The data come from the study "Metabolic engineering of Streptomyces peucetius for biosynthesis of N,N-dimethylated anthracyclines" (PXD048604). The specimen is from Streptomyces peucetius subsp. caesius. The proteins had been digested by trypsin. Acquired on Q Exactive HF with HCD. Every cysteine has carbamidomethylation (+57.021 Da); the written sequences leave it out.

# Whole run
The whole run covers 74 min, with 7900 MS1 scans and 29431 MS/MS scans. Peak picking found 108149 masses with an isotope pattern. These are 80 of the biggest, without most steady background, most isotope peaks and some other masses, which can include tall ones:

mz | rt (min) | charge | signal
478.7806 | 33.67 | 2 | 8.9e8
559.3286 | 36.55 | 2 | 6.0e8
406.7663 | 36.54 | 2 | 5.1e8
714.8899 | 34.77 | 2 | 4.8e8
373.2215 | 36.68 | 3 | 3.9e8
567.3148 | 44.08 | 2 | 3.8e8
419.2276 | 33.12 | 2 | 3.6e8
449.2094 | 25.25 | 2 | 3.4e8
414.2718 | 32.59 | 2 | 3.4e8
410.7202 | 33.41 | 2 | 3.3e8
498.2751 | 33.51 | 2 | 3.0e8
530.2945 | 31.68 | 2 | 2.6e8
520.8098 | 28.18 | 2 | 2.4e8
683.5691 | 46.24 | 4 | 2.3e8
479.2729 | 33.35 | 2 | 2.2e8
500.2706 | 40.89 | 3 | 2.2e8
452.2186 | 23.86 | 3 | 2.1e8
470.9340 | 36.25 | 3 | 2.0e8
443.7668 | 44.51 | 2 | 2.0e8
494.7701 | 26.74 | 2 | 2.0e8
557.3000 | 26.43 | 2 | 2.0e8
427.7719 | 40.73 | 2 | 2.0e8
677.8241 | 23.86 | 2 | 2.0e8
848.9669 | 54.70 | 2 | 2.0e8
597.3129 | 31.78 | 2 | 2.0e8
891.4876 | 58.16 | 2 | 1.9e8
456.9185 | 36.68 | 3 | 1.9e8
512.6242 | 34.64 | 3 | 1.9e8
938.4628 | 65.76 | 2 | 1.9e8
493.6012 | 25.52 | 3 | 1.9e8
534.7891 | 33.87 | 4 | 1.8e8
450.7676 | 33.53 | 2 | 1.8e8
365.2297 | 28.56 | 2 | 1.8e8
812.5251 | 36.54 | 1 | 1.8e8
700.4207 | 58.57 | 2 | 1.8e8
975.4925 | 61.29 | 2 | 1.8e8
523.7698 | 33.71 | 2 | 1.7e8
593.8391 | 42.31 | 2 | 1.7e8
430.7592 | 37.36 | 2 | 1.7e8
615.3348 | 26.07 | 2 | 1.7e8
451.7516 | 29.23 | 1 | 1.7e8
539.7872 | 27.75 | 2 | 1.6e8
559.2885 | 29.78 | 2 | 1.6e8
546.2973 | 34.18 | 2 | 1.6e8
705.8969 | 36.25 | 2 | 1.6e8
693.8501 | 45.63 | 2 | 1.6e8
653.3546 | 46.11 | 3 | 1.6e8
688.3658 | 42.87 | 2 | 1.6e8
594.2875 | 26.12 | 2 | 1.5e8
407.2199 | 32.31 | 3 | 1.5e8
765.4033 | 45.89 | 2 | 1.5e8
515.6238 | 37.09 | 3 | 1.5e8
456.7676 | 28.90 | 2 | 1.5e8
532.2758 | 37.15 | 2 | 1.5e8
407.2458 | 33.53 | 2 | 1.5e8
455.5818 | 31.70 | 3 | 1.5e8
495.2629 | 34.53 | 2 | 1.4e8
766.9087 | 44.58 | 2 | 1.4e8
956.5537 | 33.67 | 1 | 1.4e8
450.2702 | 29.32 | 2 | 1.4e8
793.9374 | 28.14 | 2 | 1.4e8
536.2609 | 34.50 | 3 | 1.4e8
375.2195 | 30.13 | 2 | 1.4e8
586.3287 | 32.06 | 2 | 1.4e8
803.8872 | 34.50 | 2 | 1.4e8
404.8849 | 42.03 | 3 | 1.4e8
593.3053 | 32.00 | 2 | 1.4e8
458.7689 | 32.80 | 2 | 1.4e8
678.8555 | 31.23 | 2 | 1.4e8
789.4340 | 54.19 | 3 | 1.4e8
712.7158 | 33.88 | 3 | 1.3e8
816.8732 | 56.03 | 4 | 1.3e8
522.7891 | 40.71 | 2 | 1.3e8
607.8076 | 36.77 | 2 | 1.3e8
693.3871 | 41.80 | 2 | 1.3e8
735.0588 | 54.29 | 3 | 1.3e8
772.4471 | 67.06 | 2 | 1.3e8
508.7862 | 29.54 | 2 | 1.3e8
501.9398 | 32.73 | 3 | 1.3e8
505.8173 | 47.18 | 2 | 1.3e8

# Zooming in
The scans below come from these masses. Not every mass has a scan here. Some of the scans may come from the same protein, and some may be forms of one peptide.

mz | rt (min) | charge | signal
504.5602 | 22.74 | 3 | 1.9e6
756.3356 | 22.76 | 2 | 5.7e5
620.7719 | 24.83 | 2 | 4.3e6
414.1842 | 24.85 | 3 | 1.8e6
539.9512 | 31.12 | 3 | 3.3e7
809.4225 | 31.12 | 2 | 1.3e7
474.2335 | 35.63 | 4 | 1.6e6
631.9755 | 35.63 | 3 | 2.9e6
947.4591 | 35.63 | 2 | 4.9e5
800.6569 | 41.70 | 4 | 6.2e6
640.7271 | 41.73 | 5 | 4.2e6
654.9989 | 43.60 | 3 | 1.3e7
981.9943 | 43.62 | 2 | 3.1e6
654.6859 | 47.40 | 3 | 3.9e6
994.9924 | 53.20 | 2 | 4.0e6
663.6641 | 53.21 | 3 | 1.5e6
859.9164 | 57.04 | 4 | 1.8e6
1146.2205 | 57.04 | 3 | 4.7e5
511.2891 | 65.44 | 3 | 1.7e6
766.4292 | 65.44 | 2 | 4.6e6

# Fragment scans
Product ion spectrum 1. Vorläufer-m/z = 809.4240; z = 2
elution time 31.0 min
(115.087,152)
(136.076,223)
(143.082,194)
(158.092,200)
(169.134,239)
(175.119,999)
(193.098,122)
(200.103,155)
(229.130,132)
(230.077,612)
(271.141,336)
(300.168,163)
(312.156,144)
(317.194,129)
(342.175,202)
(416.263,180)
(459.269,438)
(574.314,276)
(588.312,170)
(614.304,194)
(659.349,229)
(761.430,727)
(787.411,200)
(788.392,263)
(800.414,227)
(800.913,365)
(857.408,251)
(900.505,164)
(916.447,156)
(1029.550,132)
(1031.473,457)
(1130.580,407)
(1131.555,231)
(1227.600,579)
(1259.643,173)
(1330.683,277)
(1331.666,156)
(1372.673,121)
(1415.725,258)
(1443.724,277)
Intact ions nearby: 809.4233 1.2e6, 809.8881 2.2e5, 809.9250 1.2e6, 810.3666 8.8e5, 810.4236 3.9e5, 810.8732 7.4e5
Peak identities:
- 175.119: y1
- 317.194: y3
- 761.430: y7
- 459.269: y8²⁺
- 574.314: y10²⁺
- 143.082: b2
- 271.141: b3
- 342.175: b4
- 857.408: b8
- 1372.673: b13
- 1443.724: b14
- 158.092: y1-NH3
- 229.130: y2-NH3
- 300.168: y3-NH3
- 900.505: y8-NH3
- 1029.550: y9-NH3
- 1259.643: y11-NH3
- 1330.683: y12-NH3
- 115.087: a2
- 1415.725: a14
- 800.414: prec-H2O²⁺
- 800.913: prec-NH3²⁺
- 200.103: int. AQ
Peptide: AAQAETERPSFIAAR (99%)
From: Transketolase (tkt, A0ABY6I696)
Probable co-eluting peptide: DNYPVDQEAGDQIR [z=2] - b2 230.077, y3 416.263, y5 588.312, y6 659.349, y7 788.392, y8 916.447, y9 1031.473, y11 1227.600

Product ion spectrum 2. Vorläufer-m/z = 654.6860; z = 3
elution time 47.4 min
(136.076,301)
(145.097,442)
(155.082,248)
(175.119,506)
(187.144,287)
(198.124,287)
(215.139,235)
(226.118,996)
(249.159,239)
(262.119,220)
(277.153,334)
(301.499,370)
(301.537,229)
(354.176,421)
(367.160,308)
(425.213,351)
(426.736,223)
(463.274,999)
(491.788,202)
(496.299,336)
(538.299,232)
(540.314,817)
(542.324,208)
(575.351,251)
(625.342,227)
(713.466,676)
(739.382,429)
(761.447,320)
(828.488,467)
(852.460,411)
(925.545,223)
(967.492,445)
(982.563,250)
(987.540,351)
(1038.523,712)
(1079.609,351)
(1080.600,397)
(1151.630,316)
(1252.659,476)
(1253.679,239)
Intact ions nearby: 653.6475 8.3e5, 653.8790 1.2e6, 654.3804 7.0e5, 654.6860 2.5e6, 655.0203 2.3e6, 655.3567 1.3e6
Peak identities:
- 175.119: y1
- 496.299: y4
- 625.342: y5
- 739.382: y6
- 852.460: y7
- 426.736: y7²⁺
- 967.492: y8
- 1038.523: y9
- 1151.630: y10
- 1252.659: y11
- 155.082: b2-H2O
- 145.097: a2
- 354.176: int. PQQ
- 425.213: int. APQQ
- 538.299: int. PQQAI
Peptide: TAPQQAITLADLNEHALR (99%)

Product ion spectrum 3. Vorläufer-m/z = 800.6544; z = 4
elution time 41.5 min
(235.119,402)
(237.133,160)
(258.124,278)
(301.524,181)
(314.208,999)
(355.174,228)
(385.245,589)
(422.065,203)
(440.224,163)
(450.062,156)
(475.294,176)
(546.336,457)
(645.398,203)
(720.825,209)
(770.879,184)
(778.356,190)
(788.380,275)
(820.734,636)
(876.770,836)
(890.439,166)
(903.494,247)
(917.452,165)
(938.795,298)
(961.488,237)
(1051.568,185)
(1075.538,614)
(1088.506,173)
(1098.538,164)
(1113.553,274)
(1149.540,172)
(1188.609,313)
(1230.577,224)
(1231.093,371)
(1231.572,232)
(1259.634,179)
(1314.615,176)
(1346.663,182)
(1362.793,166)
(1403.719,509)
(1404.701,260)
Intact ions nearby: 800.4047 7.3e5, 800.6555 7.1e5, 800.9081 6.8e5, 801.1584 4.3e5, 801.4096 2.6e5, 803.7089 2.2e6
Peak identities:
- 475.294: y4
- 546.336: y5
- 645.398: y6
- 903.494: y8
- 1075.538: y10
- 1188.609: y11
- 1403.719: y14
- 770.879: y15²⁺
- 1113.553: y22²⁺
- 788.380: y23³⁺
- 1230.577: y24²⁺
- 820.734: y24³⁺
- 876.770: y26³⁺
- 938.795: y27³⁺
- 314.208: b3
- 385.245: b4
- 961.488: b19-H2O²⁺
- 235.119: int. PH
- 258.124: int. AW
- 355.174: int. AWP
Peptide: SIIAWPAPHAQNTEAAHGSALGDEEVAATKR via the M+1 peak (65%); SIIAWPAPHAQN(deam)TEAAHGSALGDEEVAATKR (15%)
Either deamidation, or the instrument picked a heavier isotope.
From: Transketolase (tkt, A0ABY6I696)

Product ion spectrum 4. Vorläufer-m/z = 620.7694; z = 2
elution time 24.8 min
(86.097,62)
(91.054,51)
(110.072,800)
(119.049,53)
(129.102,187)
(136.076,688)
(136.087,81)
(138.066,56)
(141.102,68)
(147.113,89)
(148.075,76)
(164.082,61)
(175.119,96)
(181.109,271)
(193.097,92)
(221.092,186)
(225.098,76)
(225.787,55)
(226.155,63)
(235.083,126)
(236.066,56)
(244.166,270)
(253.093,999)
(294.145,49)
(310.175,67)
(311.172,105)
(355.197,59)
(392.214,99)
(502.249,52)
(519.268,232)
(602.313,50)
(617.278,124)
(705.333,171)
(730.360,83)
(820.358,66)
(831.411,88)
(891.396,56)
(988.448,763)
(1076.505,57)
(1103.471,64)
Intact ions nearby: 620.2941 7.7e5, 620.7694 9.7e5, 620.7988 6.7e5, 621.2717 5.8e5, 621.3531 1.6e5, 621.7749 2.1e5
Peak identities:
- 175.119: y1
- 519.268: y4
- 705.333: y6
- 820.358: y7
- 891.396: y8
- 988.448: y9
- 1103.471: y10
- 253.093: b2
- 235.083: b2-H2O
- 225.098: a2
- 110.072: H immonium
Peptide: HDPADADWTGR (99%)
From: Transketolase (tkt, A0ABY6I696)
Probable co-eluting peptide: YGSTTIDEEPK [z=2] - y1 147.113, b2 221.092, y2 244.166, y4 502.249, y5 617.278, y6 730.360, y7 831.411, y10 1076.505

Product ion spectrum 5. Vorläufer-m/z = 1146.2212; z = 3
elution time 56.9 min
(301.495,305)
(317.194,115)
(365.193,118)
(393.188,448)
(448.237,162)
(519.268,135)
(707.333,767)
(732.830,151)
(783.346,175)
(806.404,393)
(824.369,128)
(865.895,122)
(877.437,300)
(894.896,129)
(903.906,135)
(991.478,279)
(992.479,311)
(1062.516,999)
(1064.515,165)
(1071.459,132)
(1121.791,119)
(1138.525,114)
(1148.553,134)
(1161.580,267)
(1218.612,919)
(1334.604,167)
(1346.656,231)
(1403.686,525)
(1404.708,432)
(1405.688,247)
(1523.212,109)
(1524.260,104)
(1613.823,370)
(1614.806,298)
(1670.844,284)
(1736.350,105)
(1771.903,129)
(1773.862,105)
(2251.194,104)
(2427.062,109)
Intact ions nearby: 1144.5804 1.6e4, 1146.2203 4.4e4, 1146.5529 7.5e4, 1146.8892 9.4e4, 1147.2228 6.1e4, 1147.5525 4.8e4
Peak identities:
- 317.194: y3
- 448.237: y4
- 519.268: y5
- 707.333: y7
- 806.404: y8
- 877.437: y9
- 991.478: y10
- 1062.516: y11
- 1161.580: y12
- 1218.612: y13
- 1346.656: y14
- 1403.686: y15
- 1613.823: y17
- 1670.844: y18
- 1771.903: y19
- 393.188: b4
- 1334.604: b13
- 1138.525: b23²⁺
- 824.369: b16-H2O²⁺
- 365.193: a4
- 992.479: y10+i
Peptide: TPGHPEYGHTTGVETTTGPLGQGVANAVGMAMAAR (99%)
From: Transketolase (tkt, A0ABY6I696)

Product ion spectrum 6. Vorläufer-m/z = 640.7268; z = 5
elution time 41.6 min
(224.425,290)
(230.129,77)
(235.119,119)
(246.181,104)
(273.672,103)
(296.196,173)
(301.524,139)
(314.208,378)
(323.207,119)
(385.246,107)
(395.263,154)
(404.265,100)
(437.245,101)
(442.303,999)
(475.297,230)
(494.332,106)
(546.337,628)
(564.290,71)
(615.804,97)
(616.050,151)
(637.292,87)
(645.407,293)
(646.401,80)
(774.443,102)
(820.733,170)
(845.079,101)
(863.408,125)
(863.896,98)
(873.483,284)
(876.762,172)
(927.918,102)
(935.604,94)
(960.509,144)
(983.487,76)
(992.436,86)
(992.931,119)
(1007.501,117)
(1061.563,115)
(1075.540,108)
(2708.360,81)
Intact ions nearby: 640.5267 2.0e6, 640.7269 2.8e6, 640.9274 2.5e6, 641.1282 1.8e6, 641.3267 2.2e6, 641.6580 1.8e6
Peak identities:
- 404.265: y3
- 475.297: y4
- 546.337: y5
- 273.672: y5²⁺
- 645.407: y6
- 323.207: y6²⁺
- 774.443: y7
- 1075.540: y10
- 820.733: y24³⁺
- 876.762: y26³⁺
- 314.208: b3
- 385.246: b4
- 296.196: b3-H2O
Peptide: SIIAWPAPHAQNTEAAHGSALGDEEVAATKR via the M+1 peak (80%); SIIAWPAPHAQNTEAAHGSALGEDEVAATKR via the M+1 peak (5%)
More than one sequence is compatible with the scan.
From: Transketolase (tkt, A0ABY6I696), if the peptide is right

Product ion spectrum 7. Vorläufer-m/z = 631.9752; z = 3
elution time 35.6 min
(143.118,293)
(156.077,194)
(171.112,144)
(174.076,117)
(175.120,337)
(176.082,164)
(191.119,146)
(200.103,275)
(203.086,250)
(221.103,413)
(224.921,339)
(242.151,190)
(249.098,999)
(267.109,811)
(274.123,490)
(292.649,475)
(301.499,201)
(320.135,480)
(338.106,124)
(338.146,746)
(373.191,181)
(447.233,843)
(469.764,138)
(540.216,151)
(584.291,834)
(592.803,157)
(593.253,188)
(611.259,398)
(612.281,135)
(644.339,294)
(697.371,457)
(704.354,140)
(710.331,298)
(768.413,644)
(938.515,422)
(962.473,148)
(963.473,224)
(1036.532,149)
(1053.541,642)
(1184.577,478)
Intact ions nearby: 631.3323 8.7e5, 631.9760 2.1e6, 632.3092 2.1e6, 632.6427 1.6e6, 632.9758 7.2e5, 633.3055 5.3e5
Peak identities:
- 175.120: y1
- 447.233: y4
- 584.291: y5
- 292.649: y5²⁺
- 697.371: y6
- 768.413: y7
- 938.515: y9
- 469.764: y9²⁺
- 1053.541: y10
- 1184.577: y11
- 592.803: y11²⁺
- 267.109: b2
- 338.146: b3
- 540.216: b5
- 611.259: b6
- 710.331: b7
- 1036.532: y10-NH3
- 704.354: y14-H2O²⁺
- 249.098: b2-H2O
- 320.135: b3-H2O
- 593.253: b6-H2O
- 143.118: int. AV-CO
- 171.112: int. AV
- 203.086: int. AM
- 242.151: int. AAV
- 274.123: int. AMA
- 373.191: int. MAAV
Peptide: EHAMAAVMN(deam)GIALHGNTR (90%)
From: Transketolase (tkt, A0ABY6I696)

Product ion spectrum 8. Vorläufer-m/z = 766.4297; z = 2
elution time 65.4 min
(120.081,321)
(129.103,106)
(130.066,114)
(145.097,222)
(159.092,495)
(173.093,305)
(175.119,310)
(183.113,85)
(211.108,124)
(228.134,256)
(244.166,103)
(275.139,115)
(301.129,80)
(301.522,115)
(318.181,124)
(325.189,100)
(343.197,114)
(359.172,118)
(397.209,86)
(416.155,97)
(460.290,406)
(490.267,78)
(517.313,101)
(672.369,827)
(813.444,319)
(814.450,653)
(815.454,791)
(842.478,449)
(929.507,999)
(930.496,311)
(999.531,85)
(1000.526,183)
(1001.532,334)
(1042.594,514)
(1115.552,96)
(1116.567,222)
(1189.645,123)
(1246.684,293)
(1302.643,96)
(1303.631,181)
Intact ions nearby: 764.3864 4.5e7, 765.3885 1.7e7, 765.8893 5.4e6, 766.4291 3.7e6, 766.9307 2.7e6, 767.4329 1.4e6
Peak identities:
- 175.119: y1
- 460.290: y4
- 672.369: y6
- 842.478: y8
- 929.507: y9
- 1042.594: y10
- 1246.684: y12
- 173.093: b2
- 343.197: b4
- 490.267: b5
- 325.189: b4-H2O
- 145.097: a2
- 318.181: int. LGF
- 397.209: int. IPDA
- 120.081: F immonium
Peptide: TALGFLSGIPDALTR (99%)

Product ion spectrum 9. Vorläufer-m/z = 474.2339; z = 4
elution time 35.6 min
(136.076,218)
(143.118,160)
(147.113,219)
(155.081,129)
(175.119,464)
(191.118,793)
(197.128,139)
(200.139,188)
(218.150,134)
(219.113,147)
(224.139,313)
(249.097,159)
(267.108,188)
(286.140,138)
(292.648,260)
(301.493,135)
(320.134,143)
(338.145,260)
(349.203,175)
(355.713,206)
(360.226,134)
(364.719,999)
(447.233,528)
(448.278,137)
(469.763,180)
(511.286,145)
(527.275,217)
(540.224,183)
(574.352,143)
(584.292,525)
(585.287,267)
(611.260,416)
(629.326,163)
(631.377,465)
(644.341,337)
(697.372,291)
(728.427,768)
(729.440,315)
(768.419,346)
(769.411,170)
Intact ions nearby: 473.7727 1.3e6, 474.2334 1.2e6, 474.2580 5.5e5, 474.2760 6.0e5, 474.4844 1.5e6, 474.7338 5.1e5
The same neutral mass as scan 7, at another charge and at about the same time. Recurring here: that scan's b6, y1, y4, y5, y5²⁺, y6, y7 and y9²⁺.
Peak identities:
- 175.119: y1
- 447.233: y4
- 584.292: y5
- 292.648: y5²⁺
- 697.372: y6
- 768.419: y7
- 469.763: y9²⁺
- 527.275: y10²⁺
- 267.108: b2
- 338.145: b3
- 540.224: b5
- 611.260: b6
- 249.097: b2-H2O
- 320.134: b3-H2O
- 286.140: int. N(deam)GI
Peptide: EHAMAAVMN(deam)GIALHGNTR (90%)
From: Transketolase (tkt, A0ABY6I696)

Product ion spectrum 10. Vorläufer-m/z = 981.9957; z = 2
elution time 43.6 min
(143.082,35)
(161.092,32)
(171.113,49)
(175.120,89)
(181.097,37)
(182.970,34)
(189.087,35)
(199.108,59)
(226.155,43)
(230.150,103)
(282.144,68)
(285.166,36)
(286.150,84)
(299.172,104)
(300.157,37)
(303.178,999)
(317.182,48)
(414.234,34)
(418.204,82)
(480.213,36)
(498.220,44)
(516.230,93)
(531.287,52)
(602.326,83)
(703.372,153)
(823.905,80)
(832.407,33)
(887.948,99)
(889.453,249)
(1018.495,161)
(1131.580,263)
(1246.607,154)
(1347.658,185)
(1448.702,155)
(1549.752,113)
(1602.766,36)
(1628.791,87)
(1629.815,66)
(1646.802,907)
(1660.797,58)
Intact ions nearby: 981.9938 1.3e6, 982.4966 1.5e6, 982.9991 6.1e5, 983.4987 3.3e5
Peak identities:
- 175.120: y1
- 303.178: y2
- 418.204: y3
- 531.287: y4
- 602.326: y5
- 703.372: y6
- 889.453: y7
- 1018.495: y8
- 1131.580: y9
- 1246.607: y10
- 1347.658: y11
- 1448.702: y12
- 1549.752: y13
- 1646.802: y14
- 823.905: y14²⁺
- 887.948: y15²⁺
- 189.087: b2
- 317.182: b3
- 414.234: b4
- 832.407: b8
- 1660.797: b15
- 285.166: y2-H2O
- 286.150: y2-NH3
- 1628.791: y14-H2O
- 299.172: b3-H2O
- 300.157: b3-NH3
- 161.092: a2
- 171.113: int. PT-CO
- 181.097: int. PT-H2O
- 199.108: int. PT
- 226.155: int. KP
- 230.150: int. TK
- 516.230: int. PTTTD
Peptide: STKPTTTDLEWTALDQR (99%)
From: Transketolase (tkt, A0ABY6I696)

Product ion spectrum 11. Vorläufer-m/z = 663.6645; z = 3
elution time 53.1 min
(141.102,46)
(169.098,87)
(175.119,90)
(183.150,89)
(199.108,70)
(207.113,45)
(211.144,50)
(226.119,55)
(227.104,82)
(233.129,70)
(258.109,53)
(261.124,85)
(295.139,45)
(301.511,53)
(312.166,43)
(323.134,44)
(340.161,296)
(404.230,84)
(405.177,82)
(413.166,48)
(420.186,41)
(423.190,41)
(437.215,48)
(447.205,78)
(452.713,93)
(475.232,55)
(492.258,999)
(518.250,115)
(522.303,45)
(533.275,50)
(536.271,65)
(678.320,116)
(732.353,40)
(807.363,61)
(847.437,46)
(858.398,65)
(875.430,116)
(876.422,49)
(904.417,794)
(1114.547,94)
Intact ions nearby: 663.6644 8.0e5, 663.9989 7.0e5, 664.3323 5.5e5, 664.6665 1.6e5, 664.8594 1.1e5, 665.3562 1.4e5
Peak identities:
- 175.119: y1
- 492.258: y4
- 678.320: y6
- 807.363: y7
- 904.417: y8
- 452.713: y8²⁺
- 1114.547: y10
- 423.190: b4
- 536.271: b5
- 875.430: b9
- 475.232: y4-NH3
- 295.139: y5-H2O²⁺
- 258.109: b3-H2O
- 405.177: b4-H2O
- 858.398: b9-NH3
- 847.437: a9
- 141.102: int. PA-CO
- 169.098: int. PA
- 183.150: int. LP-CO
- 199.108: int. PE-CO
- 211.144: int. LP
- 226.119: int. PAG
- 227.104: int. PE
- 233.129: int. PY-CO
- 261.124: int. PY
- 340.161: int. PAGN
- 413.166: int. PEAD
- 437.215: int. PAGNP
Peptide: TSSFLPAGNPLPEADPYGR (90%)
From: Transketolase (tkt, A0ABY6I696)

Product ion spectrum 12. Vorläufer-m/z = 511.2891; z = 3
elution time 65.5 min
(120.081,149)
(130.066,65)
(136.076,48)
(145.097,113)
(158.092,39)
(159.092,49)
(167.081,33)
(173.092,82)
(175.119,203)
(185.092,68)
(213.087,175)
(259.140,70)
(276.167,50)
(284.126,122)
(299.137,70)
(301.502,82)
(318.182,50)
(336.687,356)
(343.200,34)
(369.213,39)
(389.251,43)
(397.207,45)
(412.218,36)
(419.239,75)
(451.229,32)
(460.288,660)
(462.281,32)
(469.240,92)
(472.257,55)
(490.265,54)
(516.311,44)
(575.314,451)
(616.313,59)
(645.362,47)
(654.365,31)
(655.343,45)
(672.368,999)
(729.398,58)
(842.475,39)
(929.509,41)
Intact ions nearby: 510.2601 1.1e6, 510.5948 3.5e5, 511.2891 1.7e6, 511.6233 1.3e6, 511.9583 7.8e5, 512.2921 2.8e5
Same neutral mass as scan 8, at another charge and at about the same time. Recurring here: that scan's b2, b4, b5, y1, y4, y6, y8 and y9.
Peak identities:
- 175.119: y1
- 276.167: y2
- 389.251: y3
- 460.288: y4
- 575.314: y5
- 672.368: y6
- 336.687: y6²⁺
- 842.475: y8
- 929.509: y9
- 173.092: b2
- 343.200: b4
- 490.265: b5
- 158.092: y1-NH3
- 259.140: y2-NH3
- 655.343: y6-NH3
- 472.257: b5-H2O
- 729.398: b8-H2O
- 145.097: a2
- 185.092: int. PD-CO
- 213.087: int. PD
- 284.126: int. PDA
- 318.182: int. LGF
- 397.207: int. IPDA
- 120.081: F immonium
Peptide: TALGFLSGIPDALTR (99%)

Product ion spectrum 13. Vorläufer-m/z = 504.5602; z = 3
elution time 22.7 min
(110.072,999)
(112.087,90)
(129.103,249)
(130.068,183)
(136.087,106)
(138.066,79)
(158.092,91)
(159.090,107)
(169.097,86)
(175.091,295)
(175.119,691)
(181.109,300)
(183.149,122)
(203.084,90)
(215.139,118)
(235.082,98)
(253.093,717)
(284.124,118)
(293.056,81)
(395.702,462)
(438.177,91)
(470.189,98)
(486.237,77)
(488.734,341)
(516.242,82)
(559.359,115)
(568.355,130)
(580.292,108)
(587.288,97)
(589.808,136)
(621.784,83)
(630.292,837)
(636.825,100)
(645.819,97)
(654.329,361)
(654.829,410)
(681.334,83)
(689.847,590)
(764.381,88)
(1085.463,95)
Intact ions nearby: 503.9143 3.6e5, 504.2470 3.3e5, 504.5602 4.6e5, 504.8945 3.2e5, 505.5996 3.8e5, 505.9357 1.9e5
Peak identities:
- 175.119: y1
- 395.702: y6²⁺
- 488.734: y8²⁺
- 630.292: y11²⁺
- 253.093: b2
- 158.092: y1-NH3
- 486.237: y4-NH3
- 587.288: y5-NH3
- 621.784: y11-NH3²⁺
- 235.082: b2-H2O
- 169.097: int. PA
- 284.124: int. DPA
- 470.189: int. PADAD
- 110.072: H immonium
- 112.087: R-NH3 immonium
- 159.090: W immonium
Peptide: HDPADADWTGRDR (90%)
From: Transketolase (tkt, A0ABY6I696)

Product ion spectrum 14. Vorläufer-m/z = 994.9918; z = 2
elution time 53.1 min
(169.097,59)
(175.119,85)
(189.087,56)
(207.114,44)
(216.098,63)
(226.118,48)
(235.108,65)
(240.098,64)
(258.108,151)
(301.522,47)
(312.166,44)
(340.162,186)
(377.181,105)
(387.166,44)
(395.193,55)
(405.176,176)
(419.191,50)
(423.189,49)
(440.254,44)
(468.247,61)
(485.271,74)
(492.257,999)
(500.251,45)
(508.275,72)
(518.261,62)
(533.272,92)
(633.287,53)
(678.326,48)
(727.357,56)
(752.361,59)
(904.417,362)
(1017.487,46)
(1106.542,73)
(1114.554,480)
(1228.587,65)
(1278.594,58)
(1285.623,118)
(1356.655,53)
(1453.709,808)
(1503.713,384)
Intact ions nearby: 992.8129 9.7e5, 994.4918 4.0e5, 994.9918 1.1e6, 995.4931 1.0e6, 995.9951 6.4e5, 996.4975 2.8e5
Same neutral mass as scan 11, at another charge and at about the same time. Shared peaks include scan 11's b4, y1, y4, y6, y8 and y10.
Peak identities:
- 175.119: y1
- 492.257: y4
- 678.326: y6
- 904.417: y8
- 1114.554: y10
- 1228.587: y11
- 1285.623: y12
- 1356.655: y13
- 1453.709: y14
- 727.357: y14²⁺
- 189.087: b2
- 423.189: b4
- 500.251: y9-H2O²⁺
- 258.108: b3-H2O
- 405.176: b4-H2O
- 518.261: b5-H2O
- 395.193: a4
- 169.097: int. PA
- 207.114: int. SF-CO
- 226.118: int. PAG
- 235.108: int. SF
- 340.162: int. PAGN
- 508.275: int. PLPEA
Peptide: TSSFLPAGNPLPEADPYGR (99%)
From: Transketolase (tkt, A0ABY6I696)

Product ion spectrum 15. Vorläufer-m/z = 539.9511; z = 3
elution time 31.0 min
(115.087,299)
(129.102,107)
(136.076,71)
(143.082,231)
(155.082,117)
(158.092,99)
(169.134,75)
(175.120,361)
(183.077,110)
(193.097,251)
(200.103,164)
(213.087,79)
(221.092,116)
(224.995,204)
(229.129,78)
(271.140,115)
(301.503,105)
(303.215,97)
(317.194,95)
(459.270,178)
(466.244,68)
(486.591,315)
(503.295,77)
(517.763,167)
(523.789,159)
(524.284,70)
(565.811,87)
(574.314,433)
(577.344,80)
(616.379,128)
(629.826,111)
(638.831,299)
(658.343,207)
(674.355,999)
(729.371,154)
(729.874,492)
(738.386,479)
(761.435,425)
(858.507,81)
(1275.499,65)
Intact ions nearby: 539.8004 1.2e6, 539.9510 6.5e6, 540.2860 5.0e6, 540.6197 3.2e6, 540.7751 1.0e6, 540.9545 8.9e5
Same neutral mass as scan 1, at another charge and at about the same time. Recurring here: that scan's b2, b3, y1, y3, y7, y8²⁺ and y10²⁺.
Peak identities:
- 175.120: y1
- 317.194: y3
- 577.344: y5
- 761.435: y7
- 459.270: y8²⁺
- 523.789: y9²⁺
- 574.314: y10²⁺
- 638.831: y11²⁺
- 674.355: y12²⁺
- 738.386: y13²⁺
- 143.082: b2
- 271.140: b3
- 158.092: y1-NH3
- 229.129: y2-NH3
- 629.826: y11-H2O²⁺
- 729.371: y13-H2O²⁺
- 729.874: y13-NH3²⁺
- 115.087: a2
- 200.103: int. AQ
Peptide: AAQAETERPSFIAAR (99%)
From: Transketolase (tkt, A0ABY6I696)

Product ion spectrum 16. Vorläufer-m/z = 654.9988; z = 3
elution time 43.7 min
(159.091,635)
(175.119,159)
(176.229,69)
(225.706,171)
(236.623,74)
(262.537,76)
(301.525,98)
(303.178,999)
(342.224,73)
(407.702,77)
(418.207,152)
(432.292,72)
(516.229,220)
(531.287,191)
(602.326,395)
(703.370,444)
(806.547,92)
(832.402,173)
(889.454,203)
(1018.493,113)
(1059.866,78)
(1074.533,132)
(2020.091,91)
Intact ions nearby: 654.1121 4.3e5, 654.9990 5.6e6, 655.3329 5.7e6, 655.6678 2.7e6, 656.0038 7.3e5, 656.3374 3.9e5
Same neutral mass as scan 10, in a different charge state and at about the same time. The peaks in common include that scan's y1, y2, y3, y4, y5, y6, y7 and y8.
Peak identities:
- 175.119: y1
- 303.178: y2
- 418.207: y3
- 531.287: y4
- 602.326: y5
- 703.370: y6
- 889.454: y7
- 1018.493: y8
- 832.402: b8
- 1074.533: b10
- 407.702: b8-H2O²⁺
- 516.229: int. PTTTD
- 159.091: W immonium
Peptide: STKPTTTDLEWTALDQR (99%)
From: Transketolase (tkt, A0ABY6I696)

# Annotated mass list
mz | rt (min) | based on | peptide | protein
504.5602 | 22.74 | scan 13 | HDPADADWTGRDR | tkt
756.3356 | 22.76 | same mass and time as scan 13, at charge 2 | HDPADADWTGRDR | tkt
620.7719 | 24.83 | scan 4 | HDPADADWTGR | tkt
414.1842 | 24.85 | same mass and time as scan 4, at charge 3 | HDPADADWTGR | tkt
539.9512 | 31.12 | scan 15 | AAQAETERPSFIAAR | tkt
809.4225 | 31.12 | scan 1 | AAQAETERPSFIAAR | tkt
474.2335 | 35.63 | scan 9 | EHAMAAVMN(deam)GIALHGNTR | tkt
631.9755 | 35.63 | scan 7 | EHAMAAVMN(deam)GIALHGNTR | tkt
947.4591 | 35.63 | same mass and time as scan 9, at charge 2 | EHAMAAVMN(deam)GIALHGNTR | tkt
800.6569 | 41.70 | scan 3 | SIIAWPAPHAQNTEAAHGSALGDEEVAATKR via the M+1 peak (uncertain) | tkt
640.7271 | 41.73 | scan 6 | SIIAWPAPHAQNTEAAHGSALGDEEVAATKR via the M+1 peak (uncertain) | tkt, if the peptide is right
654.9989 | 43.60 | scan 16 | STKPTTTDLEWTALDQR | tkt
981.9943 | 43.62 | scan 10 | STKPTTTDLEWTALDQR | tkt
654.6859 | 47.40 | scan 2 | TAPQQAITLADLNEHALR | -
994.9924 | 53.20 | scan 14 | TSSFLPAGNPLPEADPYGR | tkt
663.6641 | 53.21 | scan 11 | TSSFLPAGNPLPEADPYGR | tkt
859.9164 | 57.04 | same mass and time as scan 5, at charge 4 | TPGHPEYGHTTGVETTTGPLGQGVANAVGMAMAAR | tkt
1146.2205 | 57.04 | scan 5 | TPGHPEYGHTTGVETTTGPLGQGVANAVGMAMAAR | tkt
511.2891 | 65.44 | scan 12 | TALGFLSGIPDALTR | -
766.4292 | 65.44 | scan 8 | TALGFLSGIPDALTR | -

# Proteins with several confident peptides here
- Scans 1, 3, 4, 5, 7, 9, 10, 11, 13, 14, 15 and 16: 8 peptides of Transketolase (tkt, A0ABY6I696). These scans cover residues 2-18, 59-71, 109-143, 249-294, 409-427 and 435-452 of its 695 residues. Scan 6 may belong here too.